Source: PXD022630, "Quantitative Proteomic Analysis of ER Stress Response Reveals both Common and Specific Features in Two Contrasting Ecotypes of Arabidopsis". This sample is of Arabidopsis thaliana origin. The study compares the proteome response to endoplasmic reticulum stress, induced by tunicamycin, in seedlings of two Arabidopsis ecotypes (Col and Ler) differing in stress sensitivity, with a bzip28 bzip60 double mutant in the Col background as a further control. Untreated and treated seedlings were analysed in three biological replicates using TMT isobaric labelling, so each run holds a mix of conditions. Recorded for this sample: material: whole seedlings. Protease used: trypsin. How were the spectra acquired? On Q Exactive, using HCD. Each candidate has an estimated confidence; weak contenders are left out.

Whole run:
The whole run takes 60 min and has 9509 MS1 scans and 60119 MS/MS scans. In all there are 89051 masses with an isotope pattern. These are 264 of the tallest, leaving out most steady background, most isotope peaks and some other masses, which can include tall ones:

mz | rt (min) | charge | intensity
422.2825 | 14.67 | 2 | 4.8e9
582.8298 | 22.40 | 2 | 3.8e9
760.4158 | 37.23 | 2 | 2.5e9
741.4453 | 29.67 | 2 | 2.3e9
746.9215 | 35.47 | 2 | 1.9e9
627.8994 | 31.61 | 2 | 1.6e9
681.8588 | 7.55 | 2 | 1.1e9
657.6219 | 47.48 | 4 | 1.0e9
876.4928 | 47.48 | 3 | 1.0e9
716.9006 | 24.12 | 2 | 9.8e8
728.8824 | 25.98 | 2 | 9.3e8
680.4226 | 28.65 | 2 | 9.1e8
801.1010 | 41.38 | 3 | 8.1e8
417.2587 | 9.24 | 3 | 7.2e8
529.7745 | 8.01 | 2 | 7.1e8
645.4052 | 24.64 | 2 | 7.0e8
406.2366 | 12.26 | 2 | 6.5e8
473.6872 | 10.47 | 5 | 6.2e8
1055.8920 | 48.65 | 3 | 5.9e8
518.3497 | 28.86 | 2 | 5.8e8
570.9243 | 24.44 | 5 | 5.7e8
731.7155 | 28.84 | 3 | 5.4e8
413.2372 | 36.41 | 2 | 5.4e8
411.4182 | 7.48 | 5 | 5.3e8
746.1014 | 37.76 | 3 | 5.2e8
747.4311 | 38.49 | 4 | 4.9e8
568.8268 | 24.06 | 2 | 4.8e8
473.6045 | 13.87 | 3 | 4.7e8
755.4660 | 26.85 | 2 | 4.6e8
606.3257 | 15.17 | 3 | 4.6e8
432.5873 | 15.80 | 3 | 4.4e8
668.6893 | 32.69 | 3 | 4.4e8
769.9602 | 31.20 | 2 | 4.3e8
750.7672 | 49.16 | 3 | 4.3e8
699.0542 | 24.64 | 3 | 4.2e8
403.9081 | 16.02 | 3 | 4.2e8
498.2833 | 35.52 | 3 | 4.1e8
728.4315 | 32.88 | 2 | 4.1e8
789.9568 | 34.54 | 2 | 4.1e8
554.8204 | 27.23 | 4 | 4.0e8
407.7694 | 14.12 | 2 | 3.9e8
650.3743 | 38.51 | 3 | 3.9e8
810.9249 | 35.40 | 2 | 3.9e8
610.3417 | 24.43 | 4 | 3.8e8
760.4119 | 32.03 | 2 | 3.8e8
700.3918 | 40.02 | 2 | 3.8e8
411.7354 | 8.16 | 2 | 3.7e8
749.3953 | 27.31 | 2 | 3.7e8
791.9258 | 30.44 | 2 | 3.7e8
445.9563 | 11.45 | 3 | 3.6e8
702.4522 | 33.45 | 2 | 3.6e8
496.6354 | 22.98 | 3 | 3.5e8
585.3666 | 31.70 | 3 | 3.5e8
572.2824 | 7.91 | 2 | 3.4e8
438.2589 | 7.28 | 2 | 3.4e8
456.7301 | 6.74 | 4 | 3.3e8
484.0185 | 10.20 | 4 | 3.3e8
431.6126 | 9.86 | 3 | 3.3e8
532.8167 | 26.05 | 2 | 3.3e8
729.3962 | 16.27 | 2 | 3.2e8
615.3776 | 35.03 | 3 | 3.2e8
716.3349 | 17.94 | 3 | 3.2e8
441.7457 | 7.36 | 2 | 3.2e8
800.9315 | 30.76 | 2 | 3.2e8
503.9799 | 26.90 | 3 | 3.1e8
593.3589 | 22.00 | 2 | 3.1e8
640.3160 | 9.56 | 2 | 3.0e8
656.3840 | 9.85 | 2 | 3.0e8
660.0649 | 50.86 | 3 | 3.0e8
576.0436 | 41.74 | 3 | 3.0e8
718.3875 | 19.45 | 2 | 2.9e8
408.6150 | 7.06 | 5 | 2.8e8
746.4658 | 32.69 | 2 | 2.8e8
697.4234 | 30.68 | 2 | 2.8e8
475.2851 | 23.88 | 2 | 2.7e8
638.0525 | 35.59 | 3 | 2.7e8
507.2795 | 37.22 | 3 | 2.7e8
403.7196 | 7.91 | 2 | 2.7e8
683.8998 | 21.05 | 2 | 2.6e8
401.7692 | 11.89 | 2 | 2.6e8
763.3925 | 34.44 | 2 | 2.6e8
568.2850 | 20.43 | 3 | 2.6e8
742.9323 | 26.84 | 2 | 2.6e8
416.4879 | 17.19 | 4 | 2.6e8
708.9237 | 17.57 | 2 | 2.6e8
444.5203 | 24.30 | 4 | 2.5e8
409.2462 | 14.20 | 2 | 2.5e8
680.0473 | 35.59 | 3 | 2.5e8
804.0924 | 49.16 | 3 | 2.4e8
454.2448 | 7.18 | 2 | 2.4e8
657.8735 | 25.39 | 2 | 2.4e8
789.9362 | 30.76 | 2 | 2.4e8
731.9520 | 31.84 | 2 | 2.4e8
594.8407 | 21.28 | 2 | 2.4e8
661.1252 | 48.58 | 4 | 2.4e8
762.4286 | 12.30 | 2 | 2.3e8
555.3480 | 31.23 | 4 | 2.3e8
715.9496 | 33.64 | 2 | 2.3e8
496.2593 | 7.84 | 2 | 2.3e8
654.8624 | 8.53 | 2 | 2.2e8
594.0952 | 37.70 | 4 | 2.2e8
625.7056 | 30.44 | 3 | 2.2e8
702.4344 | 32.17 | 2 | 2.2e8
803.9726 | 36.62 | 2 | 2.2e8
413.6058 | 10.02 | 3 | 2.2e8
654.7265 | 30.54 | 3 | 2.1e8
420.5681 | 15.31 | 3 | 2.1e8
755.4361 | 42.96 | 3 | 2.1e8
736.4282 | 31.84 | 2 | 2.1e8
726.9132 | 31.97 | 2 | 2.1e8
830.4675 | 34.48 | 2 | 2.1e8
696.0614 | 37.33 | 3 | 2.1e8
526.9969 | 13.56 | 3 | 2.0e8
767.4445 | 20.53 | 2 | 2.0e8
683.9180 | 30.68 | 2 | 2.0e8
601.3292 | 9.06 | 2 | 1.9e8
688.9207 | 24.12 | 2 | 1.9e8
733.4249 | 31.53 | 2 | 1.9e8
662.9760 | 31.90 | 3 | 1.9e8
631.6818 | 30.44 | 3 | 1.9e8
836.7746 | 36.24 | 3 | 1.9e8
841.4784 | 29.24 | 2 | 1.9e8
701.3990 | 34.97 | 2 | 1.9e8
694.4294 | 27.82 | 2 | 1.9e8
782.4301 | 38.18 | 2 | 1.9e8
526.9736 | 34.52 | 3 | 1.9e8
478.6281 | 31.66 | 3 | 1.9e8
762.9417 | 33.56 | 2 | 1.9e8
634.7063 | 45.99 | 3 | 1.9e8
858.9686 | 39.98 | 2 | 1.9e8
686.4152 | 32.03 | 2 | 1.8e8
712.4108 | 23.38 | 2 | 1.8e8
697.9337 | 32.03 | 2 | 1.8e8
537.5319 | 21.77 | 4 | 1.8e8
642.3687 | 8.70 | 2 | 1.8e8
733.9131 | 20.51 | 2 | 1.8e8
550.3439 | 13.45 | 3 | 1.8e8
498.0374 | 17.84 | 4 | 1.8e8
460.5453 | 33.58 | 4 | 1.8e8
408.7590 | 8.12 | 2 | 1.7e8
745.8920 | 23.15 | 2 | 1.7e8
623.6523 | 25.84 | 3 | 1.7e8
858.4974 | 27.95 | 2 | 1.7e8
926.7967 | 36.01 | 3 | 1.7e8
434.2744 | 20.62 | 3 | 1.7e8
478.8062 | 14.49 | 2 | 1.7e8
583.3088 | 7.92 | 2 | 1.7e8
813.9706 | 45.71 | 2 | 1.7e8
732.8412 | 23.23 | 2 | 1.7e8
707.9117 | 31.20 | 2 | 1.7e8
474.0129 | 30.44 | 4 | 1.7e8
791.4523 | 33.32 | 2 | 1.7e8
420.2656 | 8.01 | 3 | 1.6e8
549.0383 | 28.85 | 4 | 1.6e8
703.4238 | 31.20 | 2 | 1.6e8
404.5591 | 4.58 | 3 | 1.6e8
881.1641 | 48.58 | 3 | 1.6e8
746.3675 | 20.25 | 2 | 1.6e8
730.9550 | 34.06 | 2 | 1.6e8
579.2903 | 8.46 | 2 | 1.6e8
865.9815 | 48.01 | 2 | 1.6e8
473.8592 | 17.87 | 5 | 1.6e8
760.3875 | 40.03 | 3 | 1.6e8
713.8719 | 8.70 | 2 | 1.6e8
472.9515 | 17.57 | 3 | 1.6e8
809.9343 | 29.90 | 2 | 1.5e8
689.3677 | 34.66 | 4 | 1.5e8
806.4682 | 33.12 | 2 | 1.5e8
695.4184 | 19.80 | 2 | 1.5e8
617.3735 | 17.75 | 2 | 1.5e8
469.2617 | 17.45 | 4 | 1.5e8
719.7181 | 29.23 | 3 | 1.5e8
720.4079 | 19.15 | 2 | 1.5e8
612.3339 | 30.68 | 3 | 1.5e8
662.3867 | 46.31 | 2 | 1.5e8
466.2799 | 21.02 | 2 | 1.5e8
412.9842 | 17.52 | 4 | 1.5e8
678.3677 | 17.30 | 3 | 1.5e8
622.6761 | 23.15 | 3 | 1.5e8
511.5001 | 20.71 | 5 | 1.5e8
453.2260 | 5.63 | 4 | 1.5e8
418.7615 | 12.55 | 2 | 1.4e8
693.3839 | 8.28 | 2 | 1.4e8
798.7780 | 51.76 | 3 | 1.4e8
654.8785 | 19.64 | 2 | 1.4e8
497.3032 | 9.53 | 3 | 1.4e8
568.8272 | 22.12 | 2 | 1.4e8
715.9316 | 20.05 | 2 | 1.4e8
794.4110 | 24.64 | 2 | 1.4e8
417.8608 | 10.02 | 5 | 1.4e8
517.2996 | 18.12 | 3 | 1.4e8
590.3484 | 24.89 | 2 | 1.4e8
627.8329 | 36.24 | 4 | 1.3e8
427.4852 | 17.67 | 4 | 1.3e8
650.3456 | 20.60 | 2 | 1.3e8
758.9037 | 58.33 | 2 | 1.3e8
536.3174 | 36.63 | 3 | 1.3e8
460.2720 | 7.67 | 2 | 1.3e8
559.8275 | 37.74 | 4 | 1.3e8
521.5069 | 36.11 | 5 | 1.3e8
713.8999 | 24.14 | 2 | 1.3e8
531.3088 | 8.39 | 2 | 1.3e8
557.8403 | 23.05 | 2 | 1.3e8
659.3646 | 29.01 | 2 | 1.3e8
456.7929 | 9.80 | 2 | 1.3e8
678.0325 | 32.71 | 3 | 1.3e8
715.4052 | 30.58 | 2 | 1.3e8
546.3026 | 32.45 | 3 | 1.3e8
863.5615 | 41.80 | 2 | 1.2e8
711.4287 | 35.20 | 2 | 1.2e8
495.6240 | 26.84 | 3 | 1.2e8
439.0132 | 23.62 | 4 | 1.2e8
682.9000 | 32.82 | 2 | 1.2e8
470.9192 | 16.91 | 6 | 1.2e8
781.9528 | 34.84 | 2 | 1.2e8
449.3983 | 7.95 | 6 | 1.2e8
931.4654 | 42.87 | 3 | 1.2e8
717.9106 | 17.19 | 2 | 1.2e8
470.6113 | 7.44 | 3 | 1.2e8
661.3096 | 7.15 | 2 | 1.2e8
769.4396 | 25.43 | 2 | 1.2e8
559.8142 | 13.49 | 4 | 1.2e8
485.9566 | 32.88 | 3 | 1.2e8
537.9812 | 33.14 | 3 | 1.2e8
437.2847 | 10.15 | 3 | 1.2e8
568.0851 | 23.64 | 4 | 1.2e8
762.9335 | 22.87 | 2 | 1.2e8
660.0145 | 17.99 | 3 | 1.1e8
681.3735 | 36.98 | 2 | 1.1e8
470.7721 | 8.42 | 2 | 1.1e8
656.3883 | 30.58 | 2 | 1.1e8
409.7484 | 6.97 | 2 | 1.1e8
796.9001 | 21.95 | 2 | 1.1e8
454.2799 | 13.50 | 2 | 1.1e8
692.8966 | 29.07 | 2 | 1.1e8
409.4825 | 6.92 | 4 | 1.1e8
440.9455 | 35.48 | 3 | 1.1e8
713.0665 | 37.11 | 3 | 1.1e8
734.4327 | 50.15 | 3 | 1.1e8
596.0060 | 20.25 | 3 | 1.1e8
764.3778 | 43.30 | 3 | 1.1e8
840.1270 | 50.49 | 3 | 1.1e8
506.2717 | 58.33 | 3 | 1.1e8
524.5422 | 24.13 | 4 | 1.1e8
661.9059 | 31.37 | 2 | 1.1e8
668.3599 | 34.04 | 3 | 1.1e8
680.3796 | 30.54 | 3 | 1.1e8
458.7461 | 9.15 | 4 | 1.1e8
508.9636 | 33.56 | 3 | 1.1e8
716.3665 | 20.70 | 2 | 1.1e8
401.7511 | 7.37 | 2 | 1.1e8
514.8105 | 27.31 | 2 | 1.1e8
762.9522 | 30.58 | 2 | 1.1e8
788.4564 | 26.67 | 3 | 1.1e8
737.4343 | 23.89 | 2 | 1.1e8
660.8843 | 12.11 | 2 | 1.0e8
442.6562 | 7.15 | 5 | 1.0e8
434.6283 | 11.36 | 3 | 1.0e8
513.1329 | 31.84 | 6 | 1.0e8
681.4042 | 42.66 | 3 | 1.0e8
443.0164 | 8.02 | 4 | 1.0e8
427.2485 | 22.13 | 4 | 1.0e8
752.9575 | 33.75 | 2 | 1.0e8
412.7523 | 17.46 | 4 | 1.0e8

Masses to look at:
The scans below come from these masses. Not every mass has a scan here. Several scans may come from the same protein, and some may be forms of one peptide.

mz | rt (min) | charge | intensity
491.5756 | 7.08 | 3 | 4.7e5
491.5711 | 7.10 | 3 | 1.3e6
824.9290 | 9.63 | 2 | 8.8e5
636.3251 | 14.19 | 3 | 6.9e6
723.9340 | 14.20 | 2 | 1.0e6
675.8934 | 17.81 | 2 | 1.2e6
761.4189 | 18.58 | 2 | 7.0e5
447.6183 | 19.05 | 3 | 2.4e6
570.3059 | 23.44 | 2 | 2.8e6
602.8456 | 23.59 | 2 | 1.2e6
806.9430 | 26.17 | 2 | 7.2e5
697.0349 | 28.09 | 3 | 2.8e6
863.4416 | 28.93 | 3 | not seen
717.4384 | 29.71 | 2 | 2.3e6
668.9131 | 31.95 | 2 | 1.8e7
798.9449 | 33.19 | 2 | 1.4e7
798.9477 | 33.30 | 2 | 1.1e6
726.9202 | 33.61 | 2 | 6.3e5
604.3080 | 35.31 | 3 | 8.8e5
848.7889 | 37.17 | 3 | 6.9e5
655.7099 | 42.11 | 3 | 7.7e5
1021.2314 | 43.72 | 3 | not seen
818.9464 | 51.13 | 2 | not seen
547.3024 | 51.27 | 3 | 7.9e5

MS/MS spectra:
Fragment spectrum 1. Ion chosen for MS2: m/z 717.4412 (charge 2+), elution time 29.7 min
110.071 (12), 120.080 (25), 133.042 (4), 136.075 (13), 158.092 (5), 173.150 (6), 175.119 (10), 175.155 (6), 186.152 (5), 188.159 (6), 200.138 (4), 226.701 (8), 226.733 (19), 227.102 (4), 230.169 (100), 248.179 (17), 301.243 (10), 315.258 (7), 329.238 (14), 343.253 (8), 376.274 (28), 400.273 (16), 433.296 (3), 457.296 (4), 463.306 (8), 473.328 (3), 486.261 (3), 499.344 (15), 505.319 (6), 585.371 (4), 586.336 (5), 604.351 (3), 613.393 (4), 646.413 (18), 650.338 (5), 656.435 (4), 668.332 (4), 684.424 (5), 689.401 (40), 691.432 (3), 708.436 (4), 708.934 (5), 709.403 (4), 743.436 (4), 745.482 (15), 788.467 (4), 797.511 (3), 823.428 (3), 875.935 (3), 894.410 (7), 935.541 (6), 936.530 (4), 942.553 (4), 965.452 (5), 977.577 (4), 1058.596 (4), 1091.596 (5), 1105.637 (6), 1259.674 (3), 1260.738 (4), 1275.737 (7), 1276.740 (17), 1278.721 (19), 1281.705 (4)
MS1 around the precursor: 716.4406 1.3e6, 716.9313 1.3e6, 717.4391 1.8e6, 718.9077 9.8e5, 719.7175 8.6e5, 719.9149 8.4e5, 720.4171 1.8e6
Peptide: [TMT6plex]-VAVFVPESK[TMT6plex]
Estimated confidence: 99%
Protein: Eukaryotic translation initiation factor 2A (At1g73180, Q9CAT3)
Identified fragments:
ion	m/z
imm F	120.080
intact tag	230.169
a1	301.243
b1	329.238
y1	376.274
b2	400.273
y2	463.306
b3	499.344
b4	646.413
y4	689.401
precursor-H2O²⁺	708.436
precursor-NH3²⁺	708.934
b5	745.482
y5	788.467
y6	935.541
y6 13C	936.530
b8	1058.596
y8	1105.637

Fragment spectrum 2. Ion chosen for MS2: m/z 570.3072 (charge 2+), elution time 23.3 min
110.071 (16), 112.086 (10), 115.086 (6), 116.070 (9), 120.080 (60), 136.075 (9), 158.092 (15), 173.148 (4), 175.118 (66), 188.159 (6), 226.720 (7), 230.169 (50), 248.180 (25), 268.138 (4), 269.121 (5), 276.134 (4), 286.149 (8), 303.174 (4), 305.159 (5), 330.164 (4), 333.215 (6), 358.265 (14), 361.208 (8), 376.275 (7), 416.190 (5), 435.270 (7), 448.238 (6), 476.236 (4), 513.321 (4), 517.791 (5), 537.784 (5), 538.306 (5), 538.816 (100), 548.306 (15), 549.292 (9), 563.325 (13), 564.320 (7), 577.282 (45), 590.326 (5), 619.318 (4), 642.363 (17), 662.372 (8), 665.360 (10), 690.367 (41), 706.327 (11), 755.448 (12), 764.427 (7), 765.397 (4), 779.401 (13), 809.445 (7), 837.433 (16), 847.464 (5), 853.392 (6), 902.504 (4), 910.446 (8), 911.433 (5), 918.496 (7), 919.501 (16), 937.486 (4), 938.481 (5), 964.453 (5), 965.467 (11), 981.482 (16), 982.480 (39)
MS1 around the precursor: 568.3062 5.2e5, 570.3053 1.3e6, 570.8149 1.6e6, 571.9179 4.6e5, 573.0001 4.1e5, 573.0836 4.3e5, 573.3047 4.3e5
Peptide: [TMT6plex]-MSELFQR
Estimated confidence: 99%
Protein: Sugar transporter ERD6 (ERD6, O04036)
Identified fragments:
ion	m/z
imm R-NH3	112.086
imm F	120.080
y1-NH3	158.092
y1	175.118
intact tag	230.169
y2-NH3	286.149
y2	303.174
SEL internal	330.164
a1	333.215
b1	361.208
b2	448.238
a3	549.292
y4	563.325
y4 13C	564.320
b3	577.282
a4	662.372
b4	690.367
y6	779.401
a5	809.445
b5	837.433
Likely interfering peptide: [TMT6plex]-MDTEFLR (2+), giving y3 435.270, b2 476.236, y5 665.360, b4 706.327, b5 853.392

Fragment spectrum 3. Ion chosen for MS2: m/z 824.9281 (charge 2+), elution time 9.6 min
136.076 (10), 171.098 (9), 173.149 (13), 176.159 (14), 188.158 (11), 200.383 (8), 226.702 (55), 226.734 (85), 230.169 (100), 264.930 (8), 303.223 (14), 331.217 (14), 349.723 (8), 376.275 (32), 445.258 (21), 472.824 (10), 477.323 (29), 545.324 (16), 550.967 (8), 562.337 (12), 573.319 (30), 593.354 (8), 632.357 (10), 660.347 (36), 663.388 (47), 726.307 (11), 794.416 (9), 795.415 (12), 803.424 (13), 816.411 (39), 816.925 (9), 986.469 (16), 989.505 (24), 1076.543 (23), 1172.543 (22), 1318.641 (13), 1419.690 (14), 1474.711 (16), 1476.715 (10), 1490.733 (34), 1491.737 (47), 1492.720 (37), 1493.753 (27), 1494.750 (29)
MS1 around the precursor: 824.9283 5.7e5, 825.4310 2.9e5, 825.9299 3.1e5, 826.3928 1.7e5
Peptide: [TMT6plex]-TNQSYYGETK[TMT6plex]
Estimated confidence: 99%
Protein: Eukaryotic translation initiation factor 2A (At1g73180, Q9CAT3)
Identified fragments:
ion	m/z
imm Y	136.076
intact tag	230.169
a1	303.223
b1	331.217
y1	376.275
b2	445.258
y2	477.323
a3	545.324
b3	573.319
a4	632.357
b4	660.347
y4	663.388
precursor-NH3²⁺	816.411
precursor-NH3²⁺ 13C	816.925
b6	986.469
y6	989.505
y7	1076.543
b8	1172.543
y9	1318.641

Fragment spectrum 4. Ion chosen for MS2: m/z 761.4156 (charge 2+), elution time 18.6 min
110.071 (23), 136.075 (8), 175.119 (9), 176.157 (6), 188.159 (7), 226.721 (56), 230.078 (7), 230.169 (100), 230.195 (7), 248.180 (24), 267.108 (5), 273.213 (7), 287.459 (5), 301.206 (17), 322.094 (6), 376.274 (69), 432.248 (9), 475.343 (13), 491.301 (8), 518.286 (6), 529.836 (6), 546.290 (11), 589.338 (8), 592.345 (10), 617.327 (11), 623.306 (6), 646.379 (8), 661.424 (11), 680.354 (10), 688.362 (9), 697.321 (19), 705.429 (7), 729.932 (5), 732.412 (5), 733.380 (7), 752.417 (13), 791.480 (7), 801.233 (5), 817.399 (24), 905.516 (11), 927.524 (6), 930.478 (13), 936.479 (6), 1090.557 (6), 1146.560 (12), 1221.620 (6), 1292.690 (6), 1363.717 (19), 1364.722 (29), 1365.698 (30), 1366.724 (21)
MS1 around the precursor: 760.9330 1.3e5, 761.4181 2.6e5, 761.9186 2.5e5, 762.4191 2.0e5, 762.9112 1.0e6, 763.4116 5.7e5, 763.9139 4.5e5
Peptide: [TMT6plex]-AMNAAEITDK[TMT6plex]
Estimated confidence: 99%
Protein: ADP-ribosylation factor 1 (ARF1, P36397) (or a close relative)
Identified fragments:
ion	m/z
intact tag	230.169
a1	273.213
b1	301.206
y1	376.274
b2	432.248
y2	491.301
a3	518.286
b3	546.290
a4	589.338
y3	592.345
b4	617.327
b5	688.362
y4	705.429
precursor-H2O²⁺	752.417
b6	817.399
y6	905.516
b7	930.478
b9	1146.560
y9	1221.620

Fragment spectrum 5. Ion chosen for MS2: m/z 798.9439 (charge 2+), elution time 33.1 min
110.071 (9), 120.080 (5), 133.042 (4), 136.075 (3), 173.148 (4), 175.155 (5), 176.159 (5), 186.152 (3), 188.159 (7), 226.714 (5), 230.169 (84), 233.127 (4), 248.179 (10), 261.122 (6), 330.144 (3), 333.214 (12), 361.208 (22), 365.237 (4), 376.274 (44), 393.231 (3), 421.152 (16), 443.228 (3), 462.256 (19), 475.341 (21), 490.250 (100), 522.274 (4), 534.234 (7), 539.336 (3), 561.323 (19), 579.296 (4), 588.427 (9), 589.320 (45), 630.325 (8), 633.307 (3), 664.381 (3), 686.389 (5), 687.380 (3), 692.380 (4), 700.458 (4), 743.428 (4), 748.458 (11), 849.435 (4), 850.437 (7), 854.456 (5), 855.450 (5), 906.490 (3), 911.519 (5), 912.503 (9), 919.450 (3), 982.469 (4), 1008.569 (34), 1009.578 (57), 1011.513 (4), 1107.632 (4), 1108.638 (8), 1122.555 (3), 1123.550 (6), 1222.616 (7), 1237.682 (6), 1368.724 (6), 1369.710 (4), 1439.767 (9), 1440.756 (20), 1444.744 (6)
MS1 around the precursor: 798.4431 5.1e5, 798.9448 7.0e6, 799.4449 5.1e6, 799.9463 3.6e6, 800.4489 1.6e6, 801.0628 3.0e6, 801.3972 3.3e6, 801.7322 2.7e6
Peptide: [TMT6plex]-MEVPYC[Carbamidomethyl]IVK[TMT6plex]
Estimated confidence: 99%
Protein: Large ribosomal subunit protein eL8y (RPL7AB, Q9LZH9) (or a close relative)
Identified fragments:
ion	m/z
imm C(cam)	133.042
imm Y	136.075
intact tag	230.169
PY-CO internal	233.127
PY internal	261.122
a1	333.214
b1	361.208
y1	376.274
PYC[Carbamidomethyl] internal	421.152
a2	462.256
y2	475.341
b2	490.250
PYC[Carbamidomethyl]I internal	534.234
a3	561.323
y3	588.427
b3	589.320
PYC[Carbamidomethyl]IV internal	633.307
y4	748.458
b5	849.435
y5	911.519
y6	1008.569
y7	1107.632
b7	1122.555

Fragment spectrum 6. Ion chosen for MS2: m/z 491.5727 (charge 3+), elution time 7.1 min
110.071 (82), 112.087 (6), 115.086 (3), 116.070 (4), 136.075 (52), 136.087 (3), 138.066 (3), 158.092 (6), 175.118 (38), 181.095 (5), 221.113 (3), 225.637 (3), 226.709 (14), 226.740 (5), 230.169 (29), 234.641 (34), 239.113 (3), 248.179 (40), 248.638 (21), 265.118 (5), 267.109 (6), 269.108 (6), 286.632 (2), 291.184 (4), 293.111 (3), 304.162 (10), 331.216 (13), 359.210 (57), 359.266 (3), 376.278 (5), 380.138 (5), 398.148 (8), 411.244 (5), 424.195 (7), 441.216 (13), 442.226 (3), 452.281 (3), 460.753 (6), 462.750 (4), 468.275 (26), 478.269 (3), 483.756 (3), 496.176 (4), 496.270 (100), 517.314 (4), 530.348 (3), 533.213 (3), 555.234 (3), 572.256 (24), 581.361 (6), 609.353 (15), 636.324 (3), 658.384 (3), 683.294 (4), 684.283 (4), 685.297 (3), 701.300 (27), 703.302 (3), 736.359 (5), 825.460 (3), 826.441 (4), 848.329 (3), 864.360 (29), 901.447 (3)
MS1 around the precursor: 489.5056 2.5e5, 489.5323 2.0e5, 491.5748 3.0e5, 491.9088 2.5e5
Peptide: [TMT6plex]-EHIYEMHER
Estimated confidence: 99%
Protein: hypothetical protein (AXX17_At1g61270, A0A178W1I8)
Identified fragments:
ion	m/z
imm H	110.071
imm R-NH3	112.087
imm Y	136.075
y1-NH3	158.092
y1	175.118
y3²⁺	221.113
intact tag	230.169
HE-CO internal	239.113
b2²⁺	248.638
YE-CO internal	265.118
HE internal	267.109
MH internal	269.108
y4²⁺	286.632
YE internal	293.111
y2	304.162
a1	331.216
b1	359.210
EMH-H2O internal	380.138
EMH internal	398.148
y3-NH3	424.195
y3	441.216
b5-H2O²⁺	442.226
a2	468.275
b2	496.270
y4-NH3	555.234
y4	572.256
a3	581.361
b3	609.353
y5-H2O	683.294
y5	701.300
y6	864.360

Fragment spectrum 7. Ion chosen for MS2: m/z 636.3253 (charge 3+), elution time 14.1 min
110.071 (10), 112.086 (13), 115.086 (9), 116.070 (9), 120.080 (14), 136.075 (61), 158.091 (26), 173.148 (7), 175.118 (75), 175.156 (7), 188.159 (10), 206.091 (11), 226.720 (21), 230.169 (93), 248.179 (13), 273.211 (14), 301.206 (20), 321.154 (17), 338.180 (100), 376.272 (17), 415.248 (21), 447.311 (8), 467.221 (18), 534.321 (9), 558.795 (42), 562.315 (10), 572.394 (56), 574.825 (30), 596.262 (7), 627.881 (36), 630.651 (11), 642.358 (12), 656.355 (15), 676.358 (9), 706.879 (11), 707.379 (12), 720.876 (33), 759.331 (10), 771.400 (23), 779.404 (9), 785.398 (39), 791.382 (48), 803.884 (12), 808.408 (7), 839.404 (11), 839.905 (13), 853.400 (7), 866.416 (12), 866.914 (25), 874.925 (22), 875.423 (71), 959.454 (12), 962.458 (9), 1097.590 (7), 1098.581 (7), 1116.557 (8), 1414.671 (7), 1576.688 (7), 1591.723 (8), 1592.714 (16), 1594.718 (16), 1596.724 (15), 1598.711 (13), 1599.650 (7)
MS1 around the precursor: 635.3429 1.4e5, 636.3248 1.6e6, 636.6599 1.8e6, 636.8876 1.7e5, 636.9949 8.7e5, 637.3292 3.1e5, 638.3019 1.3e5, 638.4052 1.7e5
Peptide: [TMT6plex]-ANFNDK[TMT6plex]YEEYR
Estimated confidence: 99%
Protein: Large ribosomal subunit protein eL8y (RPL7AB, Q9LZH9) (or a close relative)
Identified fragments:
ion	m/z
imm R-NH3	112.086
imm F	120.080
imm Y	136.075
y1-NH3	158.091
y1	175.118
intact tag	230.169
a1	273.211
b1	301.206
y2-NH3	321.154
y2	338.180
b2	415.248
y3	467.221
a3	534.321
y6²⁺	558.795
b3	562.315
b6²⁺	574.825
y4	596.262
precursor-NH3³⁺	630.651
b7²⁺	656.355
b4	676.358
b8²⁺	720.876
y5	759.331
K[TMT6plex]YEE internal	779.404
b9²⁺	785.398
b5	791.382
y10²⁺	803.884
y6-H2O	1098.581

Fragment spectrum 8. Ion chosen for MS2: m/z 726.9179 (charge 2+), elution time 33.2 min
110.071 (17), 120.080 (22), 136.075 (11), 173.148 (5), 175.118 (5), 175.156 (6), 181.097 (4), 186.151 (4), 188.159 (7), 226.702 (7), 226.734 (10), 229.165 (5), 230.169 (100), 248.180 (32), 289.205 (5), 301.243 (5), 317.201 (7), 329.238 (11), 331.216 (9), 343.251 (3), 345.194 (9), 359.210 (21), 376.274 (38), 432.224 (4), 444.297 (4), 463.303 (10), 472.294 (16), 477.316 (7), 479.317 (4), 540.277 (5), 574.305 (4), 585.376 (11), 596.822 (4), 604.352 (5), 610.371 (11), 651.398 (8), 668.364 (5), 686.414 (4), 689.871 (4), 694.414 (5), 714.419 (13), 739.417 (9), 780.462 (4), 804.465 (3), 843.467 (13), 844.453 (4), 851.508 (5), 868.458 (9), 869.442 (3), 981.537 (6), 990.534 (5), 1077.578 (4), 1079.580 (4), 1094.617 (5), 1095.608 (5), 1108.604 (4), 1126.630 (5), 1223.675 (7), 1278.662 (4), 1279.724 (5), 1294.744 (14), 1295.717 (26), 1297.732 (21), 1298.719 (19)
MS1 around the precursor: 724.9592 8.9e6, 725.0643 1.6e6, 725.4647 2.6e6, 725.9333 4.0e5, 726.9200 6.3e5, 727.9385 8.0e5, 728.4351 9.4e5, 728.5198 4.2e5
Peptide: [TMT6plex]-ELLEEFSK[TMT6plex]
Estimated confidence: 99%
Protein: Chaperone protein dnaJ GFA2, mitochondrial (GFA2, Q8GWW8)
Identified fragments:
ion	m/z
imm F	120.080
intact tag	230.169
a1	331.216
b1	359.210
y1	376.274
a2	444.297
y2	463.303
b2	472.294
b3	585.376
y3	610.371
b4	714.419
y4	739.417
b5	843.467
y5	868.458
y6	981.537
b6	990.534
y7	1094.617
y7 13C	1095.608

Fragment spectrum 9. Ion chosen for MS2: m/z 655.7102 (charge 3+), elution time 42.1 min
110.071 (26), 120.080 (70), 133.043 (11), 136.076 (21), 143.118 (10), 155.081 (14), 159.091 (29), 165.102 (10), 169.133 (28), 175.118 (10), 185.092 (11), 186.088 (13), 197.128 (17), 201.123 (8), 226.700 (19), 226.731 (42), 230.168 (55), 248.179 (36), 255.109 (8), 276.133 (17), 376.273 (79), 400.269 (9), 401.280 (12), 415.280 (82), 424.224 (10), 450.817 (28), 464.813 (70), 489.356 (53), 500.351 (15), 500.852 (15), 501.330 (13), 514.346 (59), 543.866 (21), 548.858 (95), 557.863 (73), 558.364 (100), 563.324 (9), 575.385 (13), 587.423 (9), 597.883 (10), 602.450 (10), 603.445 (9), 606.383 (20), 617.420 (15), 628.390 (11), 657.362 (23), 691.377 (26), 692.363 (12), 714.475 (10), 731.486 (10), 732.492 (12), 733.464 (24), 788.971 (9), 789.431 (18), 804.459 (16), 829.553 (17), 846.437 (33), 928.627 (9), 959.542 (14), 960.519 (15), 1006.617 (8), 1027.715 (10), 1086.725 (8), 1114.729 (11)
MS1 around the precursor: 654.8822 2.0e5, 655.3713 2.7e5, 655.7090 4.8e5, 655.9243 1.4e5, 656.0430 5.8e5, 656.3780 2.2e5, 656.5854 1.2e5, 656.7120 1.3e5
Peptide: [TMT6plex]-VATC[Carbamidomethyl]QGIFQEILK[TMT6plex]
Estimated confidence: 99%
Protein: Serine/threonine-protein kinase VPS15 (VPS15, Q9M0E5)
Identified fragments:
ion	m/z
imm F	120.080
imm C(cam)	133.043
intact tag	230.168
y1	376.273
b2	400.269
y2	489.356
b3	501.330
y3	602.450
y4-NH3	714.475
y4	731.486
b5	789.431
b6	846.437
b7	959.542
y6	1006.617

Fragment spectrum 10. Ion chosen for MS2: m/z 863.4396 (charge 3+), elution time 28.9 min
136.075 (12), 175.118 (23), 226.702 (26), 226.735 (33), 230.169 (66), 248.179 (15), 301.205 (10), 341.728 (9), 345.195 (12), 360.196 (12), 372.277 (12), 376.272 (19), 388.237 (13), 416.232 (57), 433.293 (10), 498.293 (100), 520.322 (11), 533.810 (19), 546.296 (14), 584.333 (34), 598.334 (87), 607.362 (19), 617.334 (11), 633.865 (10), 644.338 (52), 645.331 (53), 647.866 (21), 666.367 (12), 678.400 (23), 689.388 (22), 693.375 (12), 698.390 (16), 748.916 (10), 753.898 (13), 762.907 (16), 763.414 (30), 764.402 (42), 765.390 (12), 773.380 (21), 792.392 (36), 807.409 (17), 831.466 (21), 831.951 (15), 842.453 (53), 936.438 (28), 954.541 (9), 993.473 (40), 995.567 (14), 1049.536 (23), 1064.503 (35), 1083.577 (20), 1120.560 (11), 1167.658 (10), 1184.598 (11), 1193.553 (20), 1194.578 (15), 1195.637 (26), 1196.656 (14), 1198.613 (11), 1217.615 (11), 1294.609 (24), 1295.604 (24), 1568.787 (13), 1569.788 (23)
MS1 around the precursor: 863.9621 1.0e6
Peptide: [TMT6plex]-RNPLGLDAEVTEAGENFSVGQR
Estimated confidence: 99%
Protein: ABC transporter C family member 1 (ABCC1, Q9C8G9)
Identified fragments:
ion	m/z
y1	175.118
intact tag	230.169
y3	360.196
b7²⁺	498.293
b8²⁺	533.810
y5	546.296
b9²⁺	598.334
b10²⁺	647.866
b11-H2O²⁺	689.388
y6	693.375
b11²⁺	698.390
b12-H2O²⁺	753.898
b12²⁺	762.907
y7	807.409
y8	936.438
y9	993.473
b7	995.567
y10	1064.503
a9	1167.658
y11	1193.553
b9	1195.637
b9 13C	1196.656
b21-H2O²⁺	1198.613
y12	1294.609
y12 13C	1295.604
Likely interfering peptide: [TMT6plex]-ADIDEYLASSGK[TMT6plex] (2+), giving y1 376.272, b2 416.232, y2 433.293, y3 520.322, y4 607.362, b4 644.338, y5 678.400, b5 773.380, y7 954.541, b7 1049.536, y8 1083.577, b8 1120.560

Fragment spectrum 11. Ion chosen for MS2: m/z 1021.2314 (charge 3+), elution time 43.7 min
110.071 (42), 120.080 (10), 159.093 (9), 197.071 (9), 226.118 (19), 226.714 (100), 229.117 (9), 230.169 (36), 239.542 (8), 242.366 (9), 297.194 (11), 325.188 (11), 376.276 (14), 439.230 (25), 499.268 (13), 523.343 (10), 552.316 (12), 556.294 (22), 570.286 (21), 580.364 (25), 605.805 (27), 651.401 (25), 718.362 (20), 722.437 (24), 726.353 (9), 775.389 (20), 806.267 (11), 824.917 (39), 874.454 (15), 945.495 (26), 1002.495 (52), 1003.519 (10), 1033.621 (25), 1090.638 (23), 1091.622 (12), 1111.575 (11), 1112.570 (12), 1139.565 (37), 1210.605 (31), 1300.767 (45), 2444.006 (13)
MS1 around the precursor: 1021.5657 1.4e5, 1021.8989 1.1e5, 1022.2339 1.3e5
Peptide: no peptide assigned

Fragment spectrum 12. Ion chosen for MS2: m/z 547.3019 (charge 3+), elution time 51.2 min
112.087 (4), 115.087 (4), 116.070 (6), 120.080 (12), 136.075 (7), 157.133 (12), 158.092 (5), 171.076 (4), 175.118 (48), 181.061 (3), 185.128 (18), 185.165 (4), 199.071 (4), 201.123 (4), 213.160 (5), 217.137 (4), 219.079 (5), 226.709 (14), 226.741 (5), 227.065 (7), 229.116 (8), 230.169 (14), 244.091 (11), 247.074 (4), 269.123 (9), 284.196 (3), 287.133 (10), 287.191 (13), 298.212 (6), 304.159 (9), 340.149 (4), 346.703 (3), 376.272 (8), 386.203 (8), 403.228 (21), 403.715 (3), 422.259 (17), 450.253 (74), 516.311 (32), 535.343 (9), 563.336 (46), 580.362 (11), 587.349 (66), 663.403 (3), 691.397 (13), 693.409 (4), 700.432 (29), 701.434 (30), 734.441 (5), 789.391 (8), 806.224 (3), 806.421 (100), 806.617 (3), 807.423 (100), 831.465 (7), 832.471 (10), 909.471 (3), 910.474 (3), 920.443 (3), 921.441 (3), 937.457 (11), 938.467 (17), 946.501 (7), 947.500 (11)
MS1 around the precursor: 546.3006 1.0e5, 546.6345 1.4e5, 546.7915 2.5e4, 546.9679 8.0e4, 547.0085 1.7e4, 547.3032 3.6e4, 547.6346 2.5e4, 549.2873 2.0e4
Peptide: [TMT6plex]-GYLQDMLALVER selected as M+3
Estimated confidence: 99%
Protein: Cytochrome b-c1 complex subunit 7-1, mitochondrial (QCR7-1, Q9SUU5)
Identified fragments:
ion	m/z
imm R-NH3	112.087
imm Y	136.075
LA-CO internal	157.133
y1-NH3	158.092
y1	175.118
LA internal	185.128
LV-CO internal	185.165
VE-CO internal	201.123
LV internal	213.160
DM-CO internal	219.079
VE internal	229.116
intact tag	230.169
QD internal	244.091
DM internal	247.074
ALV internal	284.196
y2-NH3	287.133
b1	287.191
LAL internal	298.212
y2	304.159
y3-NH3	386.203
y3	403.228
a2	422.259
b2	450.253
y4	516.311
a3	535.343
b3	563.336
y5	587.349
a4	663.403
b4	691.397
y6	700.432
y6 13C	701.434
b5-NH3	789.391
b5	806.421
b5 13C	807.423
y7	831.465
y7 13C	832.471
a6	909.471
a6 13C	910.474
b6	937.457
b6 13C	938.467
y8	946.501
y8 13C	947.500

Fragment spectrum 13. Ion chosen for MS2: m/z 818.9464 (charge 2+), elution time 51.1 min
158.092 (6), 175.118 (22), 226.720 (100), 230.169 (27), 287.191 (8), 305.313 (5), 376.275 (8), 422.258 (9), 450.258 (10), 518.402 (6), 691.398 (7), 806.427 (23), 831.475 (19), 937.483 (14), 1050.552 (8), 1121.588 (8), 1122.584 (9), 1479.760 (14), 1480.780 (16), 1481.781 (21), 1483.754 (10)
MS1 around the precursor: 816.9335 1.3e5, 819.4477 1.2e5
Peptide: [TMT6plex]-GYLQDMLALVER
Estimated confidence: 99%
Protein: Cytochrome b-c1 complex subunit 7-1, mitochondrial (QCR7-1, Q9SUU5)
Identified fragments:
ion	m/z
y1-NH3	158.092
y1	175.118
intact tag	230.169
b1	287.191
a2	422.258
b2	450.258
b4	691.398
b5	806.427
y7	831.475
b7	1050.552
b8	1121.588
b8 13C	1122.584

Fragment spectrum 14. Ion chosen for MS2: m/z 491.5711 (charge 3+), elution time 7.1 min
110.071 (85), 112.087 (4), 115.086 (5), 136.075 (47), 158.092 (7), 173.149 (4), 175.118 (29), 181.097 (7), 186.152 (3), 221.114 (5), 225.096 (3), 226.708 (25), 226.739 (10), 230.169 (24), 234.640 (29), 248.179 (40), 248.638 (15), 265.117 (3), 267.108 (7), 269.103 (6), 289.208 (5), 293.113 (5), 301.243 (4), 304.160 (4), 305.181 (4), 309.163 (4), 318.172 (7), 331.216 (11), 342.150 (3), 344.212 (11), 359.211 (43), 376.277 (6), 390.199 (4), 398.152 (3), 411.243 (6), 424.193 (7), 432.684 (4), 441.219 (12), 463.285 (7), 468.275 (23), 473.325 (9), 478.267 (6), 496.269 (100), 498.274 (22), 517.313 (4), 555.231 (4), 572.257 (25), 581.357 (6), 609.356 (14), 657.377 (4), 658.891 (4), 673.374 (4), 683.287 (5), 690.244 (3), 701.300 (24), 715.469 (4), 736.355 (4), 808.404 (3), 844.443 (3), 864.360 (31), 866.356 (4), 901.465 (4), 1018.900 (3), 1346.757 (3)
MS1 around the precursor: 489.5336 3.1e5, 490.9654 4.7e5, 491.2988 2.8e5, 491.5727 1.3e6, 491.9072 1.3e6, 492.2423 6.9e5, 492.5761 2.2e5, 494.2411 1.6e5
Same precursor as scan 6 and at about the same time. Shared peaks include scan 6's b3, y1, y2, y3, y3²⁺, y4, y5 and y6.
Peptide: [TMT6plex]-EHIYEMHER
Estimated confidence: 90%
Protein: hypothetical protein (AXX17_At1g61270, A0A178W1I8)
Identified fragments:
ion	m/z
imm H	110.071
imm R-NH3	112.087
imm Y	136.075
y1-NH3	158.092
y1	175.118
y3²⁺	221.114
intact tag	230.169
b2²⁺	248.638
YE-CO internal	265.117
HE internal	267.108
MH internal	269.103
YE internal	293.113
y2	304.160
b3²⁺	305.181
a1	331.216
y5-H2O²⁺	342.150
b1	359.211
EMH internal	398.152
y3-NH3	424.193
y6²⁺	432.684
y3	441.219
a2	468.275
b2	496.269
y4-NH3	555.231
y4	572.257
a3	581.357
b3	609.356
y5-H2O	683.287
y5	701.300
y6	864.360
b5	901.465

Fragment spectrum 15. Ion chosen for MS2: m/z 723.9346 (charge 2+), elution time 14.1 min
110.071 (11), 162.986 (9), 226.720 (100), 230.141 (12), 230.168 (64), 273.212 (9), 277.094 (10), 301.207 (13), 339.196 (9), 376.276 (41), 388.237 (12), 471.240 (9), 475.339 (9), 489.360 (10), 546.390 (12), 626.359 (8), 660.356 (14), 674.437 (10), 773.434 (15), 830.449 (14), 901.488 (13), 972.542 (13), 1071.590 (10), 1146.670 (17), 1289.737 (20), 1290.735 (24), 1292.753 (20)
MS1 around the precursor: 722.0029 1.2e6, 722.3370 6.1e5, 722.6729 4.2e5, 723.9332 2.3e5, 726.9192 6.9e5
Peptide: [TMT6plex]-ASAGGSIGAAVK[TMT6plex]
Estimated confidence: 99%
Protein: hypothetical protein (AT9943_LOCUS22923, A0A7G2FIF1)
Identified fragments:
ion	m/z
intact tag	230.168
a1	273.212
b1	301.207
y1	376.276
b2	388.237
y2	475.339
y3	546.390
b6	660.356
y5	674.437
b7	773.434
b8	830.449
b9	901.488
b10	972.542
b11	1071.590
y11	1146.670

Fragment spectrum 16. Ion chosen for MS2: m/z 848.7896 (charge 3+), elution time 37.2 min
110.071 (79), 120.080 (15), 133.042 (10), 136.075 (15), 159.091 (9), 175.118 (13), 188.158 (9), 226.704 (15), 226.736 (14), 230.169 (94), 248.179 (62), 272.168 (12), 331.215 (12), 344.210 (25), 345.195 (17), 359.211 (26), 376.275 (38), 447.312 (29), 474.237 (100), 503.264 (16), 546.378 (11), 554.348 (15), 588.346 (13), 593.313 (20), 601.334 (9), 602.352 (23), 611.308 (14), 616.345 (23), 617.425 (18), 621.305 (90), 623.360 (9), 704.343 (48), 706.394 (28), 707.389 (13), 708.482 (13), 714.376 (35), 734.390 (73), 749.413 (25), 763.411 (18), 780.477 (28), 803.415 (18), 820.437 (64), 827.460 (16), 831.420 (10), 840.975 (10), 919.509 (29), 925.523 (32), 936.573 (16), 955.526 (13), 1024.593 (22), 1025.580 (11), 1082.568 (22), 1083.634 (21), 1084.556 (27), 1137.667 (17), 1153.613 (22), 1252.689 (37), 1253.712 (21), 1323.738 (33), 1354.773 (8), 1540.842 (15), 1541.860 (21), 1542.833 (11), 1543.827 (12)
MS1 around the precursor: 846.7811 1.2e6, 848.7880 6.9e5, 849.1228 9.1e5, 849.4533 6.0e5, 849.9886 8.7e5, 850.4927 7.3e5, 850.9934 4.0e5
Peptide: [TMT6plex]-NPLC[Carbamidomethyl]IQEHADIVGC[Carbamidomethyl]PIILPR
Estimated confidence: 99%
Protein: FGGY carbohydrate kinase domain-containing protein (AXX17_At4g34750, A0A178UXJ4)
Identified fragments:
ion	m/z
imm H	110.071
imm C(cam)	133.042
y1	175.118
intact tag	230.169
y2	272.168
b1	344.210
b3	554.348
b8²⁺	611.308
b10²⁺	704.343
y6	708.482
b4	714.376
y19³⁺	734.390
b5	827.460
y8	925.523
b6	955.526
y9	1024.593
y9 13C	1025.580
b7	1084.556
y10	1137.667
y11	1252.689
y11 13C	1253.712
y12	1323.738

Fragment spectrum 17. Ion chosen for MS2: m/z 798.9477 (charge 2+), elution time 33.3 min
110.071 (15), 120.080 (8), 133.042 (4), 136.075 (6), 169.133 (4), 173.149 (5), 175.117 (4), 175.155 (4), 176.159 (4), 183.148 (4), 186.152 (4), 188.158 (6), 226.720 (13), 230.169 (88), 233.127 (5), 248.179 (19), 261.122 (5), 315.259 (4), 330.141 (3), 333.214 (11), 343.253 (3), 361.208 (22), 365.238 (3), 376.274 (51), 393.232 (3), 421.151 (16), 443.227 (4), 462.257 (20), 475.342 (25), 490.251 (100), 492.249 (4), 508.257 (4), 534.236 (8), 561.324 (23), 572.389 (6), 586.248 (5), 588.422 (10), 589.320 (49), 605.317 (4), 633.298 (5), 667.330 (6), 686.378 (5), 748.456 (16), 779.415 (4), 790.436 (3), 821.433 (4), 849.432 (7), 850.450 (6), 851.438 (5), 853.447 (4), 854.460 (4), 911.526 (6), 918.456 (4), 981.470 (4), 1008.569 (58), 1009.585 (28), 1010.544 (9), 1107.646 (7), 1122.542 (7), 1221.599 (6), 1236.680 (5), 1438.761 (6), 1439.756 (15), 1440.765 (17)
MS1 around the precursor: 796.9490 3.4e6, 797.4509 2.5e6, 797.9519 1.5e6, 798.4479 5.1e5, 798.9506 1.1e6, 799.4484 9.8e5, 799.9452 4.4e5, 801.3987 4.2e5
The same precursor as scan 5 and at about the same time. The peaks in common include scan 5's b7, y1, y2, y3, y4, y5, y6 and y7.
Peptide: [TMT6plex]-MEVPYC[Carbamidomethyl]IVK[TMT6plex]
Estimated confidence: 99%
Protein: Large ribosomal subunit protein eL8y (RPL7AB, Q9LZH9) (or a close relative)
Identified fragments:
ion	m/z
imm C(cam)	133.042
imm Y	136.075
intact tag	230.169
PY-CO internal	233.127
PY internal	261.122
a1	333.214
b1	361.208
y1	376.274
PYC[Carbamidomethyl] internal	421.151
a2	462.257
y2	475.342
b2	490.251
PYC[Carbamidomethyl]I internal	534.236
a3	561.324
y3	588.422
b3	589.320
PYC[Carbamidomethyl]IV internal	633.298
b4	686.378
y4	748.456
precursor-NH3²⁺	790.436
a5	821.433
b5	849.432
b5 13C	850.450
y5	911.526
y6	1008.569
y6 13C	1009.585
y7	1107.646
b7	1122.542
b8	1221.599
y8	1236.680

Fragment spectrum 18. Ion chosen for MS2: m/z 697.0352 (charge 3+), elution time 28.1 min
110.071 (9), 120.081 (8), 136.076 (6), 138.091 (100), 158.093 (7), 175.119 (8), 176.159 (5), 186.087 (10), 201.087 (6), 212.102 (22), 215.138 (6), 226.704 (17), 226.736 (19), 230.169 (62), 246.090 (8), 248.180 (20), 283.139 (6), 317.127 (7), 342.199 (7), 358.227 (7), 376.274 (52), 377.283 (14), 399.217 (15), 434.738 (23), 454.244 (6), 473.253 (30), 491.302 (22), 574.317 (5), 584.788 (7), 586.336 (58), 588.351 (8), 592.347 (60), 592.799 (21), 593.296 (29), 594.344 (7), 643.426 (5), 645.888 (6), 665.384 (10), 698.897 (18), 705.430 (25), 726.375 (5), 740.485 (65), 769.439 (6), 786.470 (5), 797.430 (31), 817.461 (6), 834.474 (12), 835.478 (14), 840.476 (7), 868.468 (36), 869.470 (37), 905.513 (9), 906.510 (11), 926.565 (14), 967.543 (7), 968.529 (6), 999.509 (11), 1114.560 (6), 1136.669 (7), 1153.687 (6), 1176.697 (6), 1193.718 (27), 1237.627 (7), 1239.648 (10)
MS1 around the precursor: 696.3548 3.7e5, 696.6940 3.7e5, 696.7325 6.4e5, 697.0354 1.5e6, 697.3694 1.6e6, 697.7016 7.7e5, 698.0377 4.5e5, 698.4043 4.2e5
Relative to scan 4, the neutral mass is about 567.27 Da heavier. Recurring here: scan 4's y1, y2, y3, y4 and y6. Moved by the same mass: that scan's b1 to 868.468 (b6 here), b2 to 999.509 (b7 here).
Peptide: [TMT6plex]-QDLPNAMNAAEITDK[TMT6plex]
Estimated confidence: 99%
Protein: ADP-ribosylation factor 1 (ARF1, P36397) (or a close relative)
Identified fragments:
ion	m/z
intact tag	230.169
PNA internal	283.139
NAM internal	317.127
b1	358.227
y1	376.274
y1 13C	377.283
b2	473.253
y2	491.302
b3	586.336
y3	592.347
b4-H2O	665.384
y4	705.430
a5	769.439
b5	797.430
y5	834.474
a6	840.476
b6	868.468
b6 13C	869.470
y6	905.513
b7	999.509

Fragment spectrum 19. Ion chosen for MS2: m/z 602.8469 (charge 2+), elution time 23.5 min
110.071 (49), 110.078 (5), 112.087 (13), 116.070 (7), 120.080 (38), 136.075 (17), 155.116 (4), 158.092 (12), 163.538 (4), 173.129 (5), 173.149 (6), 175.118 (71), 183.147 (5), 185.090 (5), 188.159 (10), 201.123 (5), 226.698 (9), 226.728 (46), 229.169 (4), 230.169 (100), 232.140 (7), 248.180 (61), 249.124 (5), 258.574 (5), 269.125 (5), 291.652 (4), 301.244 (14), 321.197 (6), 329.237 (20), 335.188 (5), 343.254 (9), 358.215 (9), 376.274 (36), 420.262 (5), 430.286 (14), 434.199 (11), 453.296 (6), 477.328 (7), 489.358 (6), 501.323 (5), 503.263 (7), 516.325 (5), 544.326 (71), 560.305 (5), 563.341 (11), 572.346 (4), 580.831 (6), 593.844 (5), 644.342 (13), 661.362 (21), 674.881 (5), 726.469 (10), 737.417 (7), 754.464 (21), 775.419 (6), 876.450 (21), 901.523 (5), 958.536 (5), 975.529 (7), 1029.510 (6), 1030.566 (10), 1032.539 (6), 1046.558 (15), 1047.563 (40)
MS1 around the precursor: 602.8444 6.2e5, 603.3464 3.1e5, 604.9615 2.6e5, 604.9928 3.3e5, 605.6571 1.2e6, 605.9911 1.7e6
Peptide: [TMT6plex]-VTNPLFER
Estimated confidence: 99%
Protein: Large ribosomal subunit protein eL8y (RPL7AB, Q9LZH9)
Identified fragments:
ion	m/z
imm R-NH3	112.087
imm F	120.080
y1-NH3	158.092
y1	175.118
intact tag	230.169
a1	301.244
b1	329.237
PLF internal	358.215
b2	430.286
y3-NH3	434.199
a3	516.325
b3	544.326
precursor-H2O²⁺	593.844
y5-NH3	644.342
y5	661.362
a5	726.469
b5	754.464
y6	775.419
y7	876.450
b6	901.523
b7	1030.566

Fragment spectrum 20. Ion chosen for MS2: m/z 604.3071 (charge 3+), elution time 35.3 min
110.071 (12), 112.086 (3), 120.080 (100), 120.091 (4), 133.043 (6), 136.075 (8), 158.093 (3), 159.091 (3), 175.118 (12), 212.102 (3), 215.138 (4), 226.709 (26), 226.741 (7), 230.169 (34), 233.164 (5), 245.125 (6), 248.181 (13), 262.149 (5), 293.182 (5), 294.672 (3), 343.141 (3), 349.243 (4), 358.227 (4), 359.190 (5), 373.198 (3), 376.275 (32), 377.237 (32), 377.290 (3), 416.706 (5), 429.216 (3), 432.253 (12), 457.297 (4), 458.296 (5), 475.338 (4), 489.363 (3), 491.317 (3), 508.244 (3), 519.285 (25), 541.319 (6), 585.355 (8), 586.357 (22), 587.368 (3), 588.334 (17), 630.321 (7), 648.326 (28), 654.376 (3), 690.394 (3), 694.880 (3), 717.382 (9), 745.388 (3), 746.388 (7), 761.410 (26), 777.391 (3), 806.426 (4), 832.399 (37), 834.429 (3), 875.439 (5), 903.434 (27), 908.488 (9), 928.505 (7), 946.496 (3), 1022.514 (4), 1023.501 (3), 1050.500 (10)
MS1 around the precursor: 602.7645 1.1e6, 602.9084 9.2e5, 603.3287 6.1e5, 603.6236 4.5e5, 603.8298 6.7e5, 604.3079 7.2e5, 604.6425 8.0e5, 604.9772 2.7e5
Peptide: [TMT6plex]-FPNEDAFLESGLSR
Estimated confidence: 99%
Protein: Sugar transporter ERD6 (ERD6, O04036)
Identified fragments:
ion	m/z
imm R-NH3	112.086
imm F	120.080
y1-NH3	158.093
y1	175.118
PN internal	212.102
intact tag	230.169
y2-NH3	245.125
y2	262.149
a1	349.243
b1	377.237
y4	432.253
y5	519.285
b3	588.334
y6-H2O	630.321
y6	648.326
y7	761.410
b5	832.399
a6	875.439
b6	903.434
a7	1022.514
a7 13C	1023.501
b7	1050.500

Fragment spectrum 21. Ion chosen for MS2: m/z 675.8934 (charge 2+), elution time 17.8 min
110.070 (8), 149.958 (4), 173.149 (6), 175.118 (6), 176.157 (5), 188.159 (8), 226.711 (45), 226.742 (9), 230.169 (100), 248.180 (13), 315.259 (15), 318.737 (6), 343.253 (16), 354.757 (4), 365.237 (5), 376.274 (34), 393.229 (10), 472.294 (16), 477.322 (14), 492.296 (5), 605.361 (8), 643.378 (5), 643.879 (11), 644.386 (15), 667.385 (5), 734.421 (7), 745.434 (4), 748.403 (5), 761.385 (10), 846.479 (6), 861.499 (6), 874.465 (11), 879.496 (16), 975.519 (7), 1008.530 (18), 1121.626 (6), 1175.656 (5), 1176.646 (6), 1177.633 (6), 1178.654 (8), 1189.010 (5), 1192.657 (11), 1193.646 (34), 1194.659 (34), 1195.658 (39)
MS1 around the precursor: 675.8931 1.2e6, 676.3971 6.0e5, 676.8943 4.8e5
Peptide: [TMT6plex]-LESDSLTK[TMT6plex]
Estimated confidence: 85%
Runners-up: anything else, 15%
Protein: FGGY carbohydrate kinase domain-containing protein (AXX17_At4g34750, A0A178UXJ4)
Identified fragments:
ion	m/z
intact tag	230.169
a1	315.259
b1	343.253
y1	376.274
b2	472.294
y2	477.322
precursor-NH3²⁺	667.385
b5	761.385
a6	846.479
b6	874.465
y6	879.496
b7	975.519
y7	1008.530

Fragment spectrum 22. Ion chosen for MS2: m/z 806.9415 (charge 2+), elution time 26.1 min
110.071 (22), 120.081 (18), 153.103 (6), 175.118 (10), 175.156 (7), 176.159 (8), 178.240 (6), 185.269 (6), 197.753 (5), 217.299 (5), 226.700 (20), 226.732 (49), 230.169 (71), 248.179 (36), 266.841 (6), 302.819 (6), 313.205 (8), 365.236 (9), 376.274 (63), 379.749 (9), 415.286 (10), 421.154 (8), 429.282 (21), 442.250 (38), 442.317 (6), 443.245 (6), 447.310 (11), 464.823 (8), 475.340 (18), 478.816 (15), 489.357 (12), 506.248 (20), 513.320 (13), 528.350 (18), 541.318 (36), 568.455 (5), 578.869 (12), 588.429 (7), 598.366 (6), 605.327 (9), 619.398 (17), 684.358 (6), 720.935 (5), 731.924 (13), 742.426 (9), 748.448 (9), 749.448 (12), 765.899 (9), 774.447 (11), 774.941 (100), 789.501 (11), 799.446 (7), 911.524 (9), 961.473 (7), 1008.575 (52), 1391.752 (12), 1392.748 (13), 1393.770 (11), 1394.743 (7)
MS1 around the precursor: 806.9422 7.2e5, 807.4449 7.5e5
Compared with scan 17, this peptide measures about 15.99 Da heavier. Recurring here: that scan's y1, y2, y3, y4, y5 and y6. Moved by the same mass: that scan's b2 to 506.248.
Peptide: [TMT6plex]-M[Oxidation]EVPYC[Carbamidomethyl]IVK[TMT6plex]
Estimated confidence: 99%
Protein: Large ribosomal subunit protein eL8y (RPL7AB, Q9LZH9) (or a close relative)
Identified fragments:
ion	m/z
intact tag	230.169
y1	376.274
b2-CH4SO	442.250
y2	475.340
b2	506.248
b3-CH4SO	541.318
y3	588.429
b3	605.327
b4-H2O	684.358
y4	748.448
precursor-CH4SO²⁺	774.941
y5	911.524
b6-CH4SO	961.473
y6	1008.575

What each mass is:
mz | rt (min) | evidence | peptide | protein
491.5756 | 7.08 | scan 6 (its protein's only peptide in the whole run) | [TMT6plex]-EHIYEMHER | hypothetical protein (A0A178W1I8) (rests on one peptide)
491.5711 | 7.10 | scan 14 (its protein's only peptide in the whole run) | [TMT6plex]-EHIYEMHER | hypothetical protein (A0A178W1I8) (rests on one peptide)
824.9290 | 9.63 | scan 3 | [TMT6plex]-TNQSYYGETK[TMT6plex] | Eukaryotic translation initiation factor 2A (Q9CAT3)
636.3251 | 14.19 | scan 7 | [TMT6plex]-ANFNDK[TMT6plex]YEEYR | RPL7AB (or a close relative)
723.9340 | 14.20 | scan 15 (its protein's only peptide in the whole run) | [TMT6plex]-ASAGGSIGAAVK[TMT6plex] | hypothetical protein (A0A7G2FIF1) (rests on one peptide)
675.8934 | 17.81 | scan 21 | [TMT6plex]-LESDSLTK[TMT6plex] | FGGY carbohydrate kinase domain-containing protein (A0A178UXJ4)
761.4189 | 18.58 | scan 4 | [TMT6plex]-AMNAAEITDK[TMT6plex] | ARF1 (or a close relative)
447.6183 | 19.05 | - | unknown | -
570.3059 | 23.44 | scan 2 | [TMT6plex]-MSELFQR | ERD6
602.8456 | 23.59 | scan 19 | [TMT6plex]-VTNPLFER | RPL7AB
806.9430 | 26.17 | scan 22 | [TMT6plex]-M[Oxidation]EVPYC[Carbamidomethyl]IVK[TMT6plex] | RPL7AB (or a close relative)
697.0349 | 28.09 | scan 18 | [TMT6plex]-QDLPNAMNAAEITDK[TMT6plex] | ARF1 (or a close relative)
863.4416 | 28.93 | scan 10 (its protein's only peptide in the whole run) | [TMT6plex]-RNPLGLDAEVTEAGENFSVGQR | ABCC1 (rests on one peptide)
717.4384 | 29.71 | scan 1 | [TMT6plex]-VAVFVPESK[TMT6plex] | Eukaryotic translation initiation factor 2A (Q9CAT3)
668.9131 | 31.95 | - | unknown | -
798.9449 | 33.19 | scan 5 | [TMT6plex]-MEVPYC[Carbamidomethyl]IVK[TMT6plex] | RPL7AB (or a close relative)
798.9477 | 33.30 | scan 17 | [TMT6plex]-MEVPYC[Carbamidomethyl]IVK[TMT6plex] | RPL7AB (or a close relative)
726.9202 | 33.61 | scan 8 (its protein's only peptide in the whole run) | [TMT6plex]-ELLEEFSK[TMT6plex] | GFA2 (rests on one peptide)
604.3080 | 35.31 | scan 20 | [TMT6plex]-FPNEDAFLESGLSR | ERD6
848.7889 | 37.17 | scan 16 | [TMT6plex]-NPLC[Carbamidomethyl]IQEHADIVGC[Carbamidomethyl]PIILPR | FGGY carbohydrate kinase domain-containing protein (A0A178UXJ4)
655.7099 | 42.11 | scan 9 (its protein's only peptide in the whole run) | [TMT6plex]-VATC[Carbamidomethyl]QGIFQEILK[TMT6plex] | VPS15 (rests on one peptide)
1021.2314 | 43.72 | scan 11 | unknown | -
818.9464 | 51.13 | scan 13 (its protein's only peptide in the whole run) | [TMT6plex]-GYLQDMLALVER | QCR7-1 (rests on one peptide)
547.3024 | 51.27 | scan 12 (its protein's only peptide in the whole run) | [TMT6plex]-GYLQDMLALVER selected as M+3 | QCR7-1 (rests on one peptide)

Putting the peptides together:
- Scans 1 and 3: 2 peptides of Eukaryotic translation initiation factor 2A (At1g73180, Q9CAT3). These scans cover residues 183-191 and 244-253 of its 513 residues.
- Scans 2 and 20: 2 peptides of Sugar transporter ERD6 (ERD6, O04036). These scans cover residues 23-36 and 282-288 of its 496 residues.
- Scans 4 and 18: 2 peptides of ADP-ribosylation factor 1 (ARF1, P36397). These scans cover residues 128-142 of its 181 residues. Each could also come from a close relative.
- Scans 5, 7, 17, 19 and 22: 3 peptides of Large ribosomal subunit protein eL8y (RPL7AB, Q9LZH9). These scans cover residues 18-25, 167-175 and 214-224 of its 256 residues. 2 of the peptides could also come from a close relative.
- Scans 16 and 21: 2 peptides of FGGY carbohydrate kinase domain-containing protein (AXX17_At4g34750, A0A178UXJ4). These scans cover residues 292-299 and 485-504 of its 579 residues.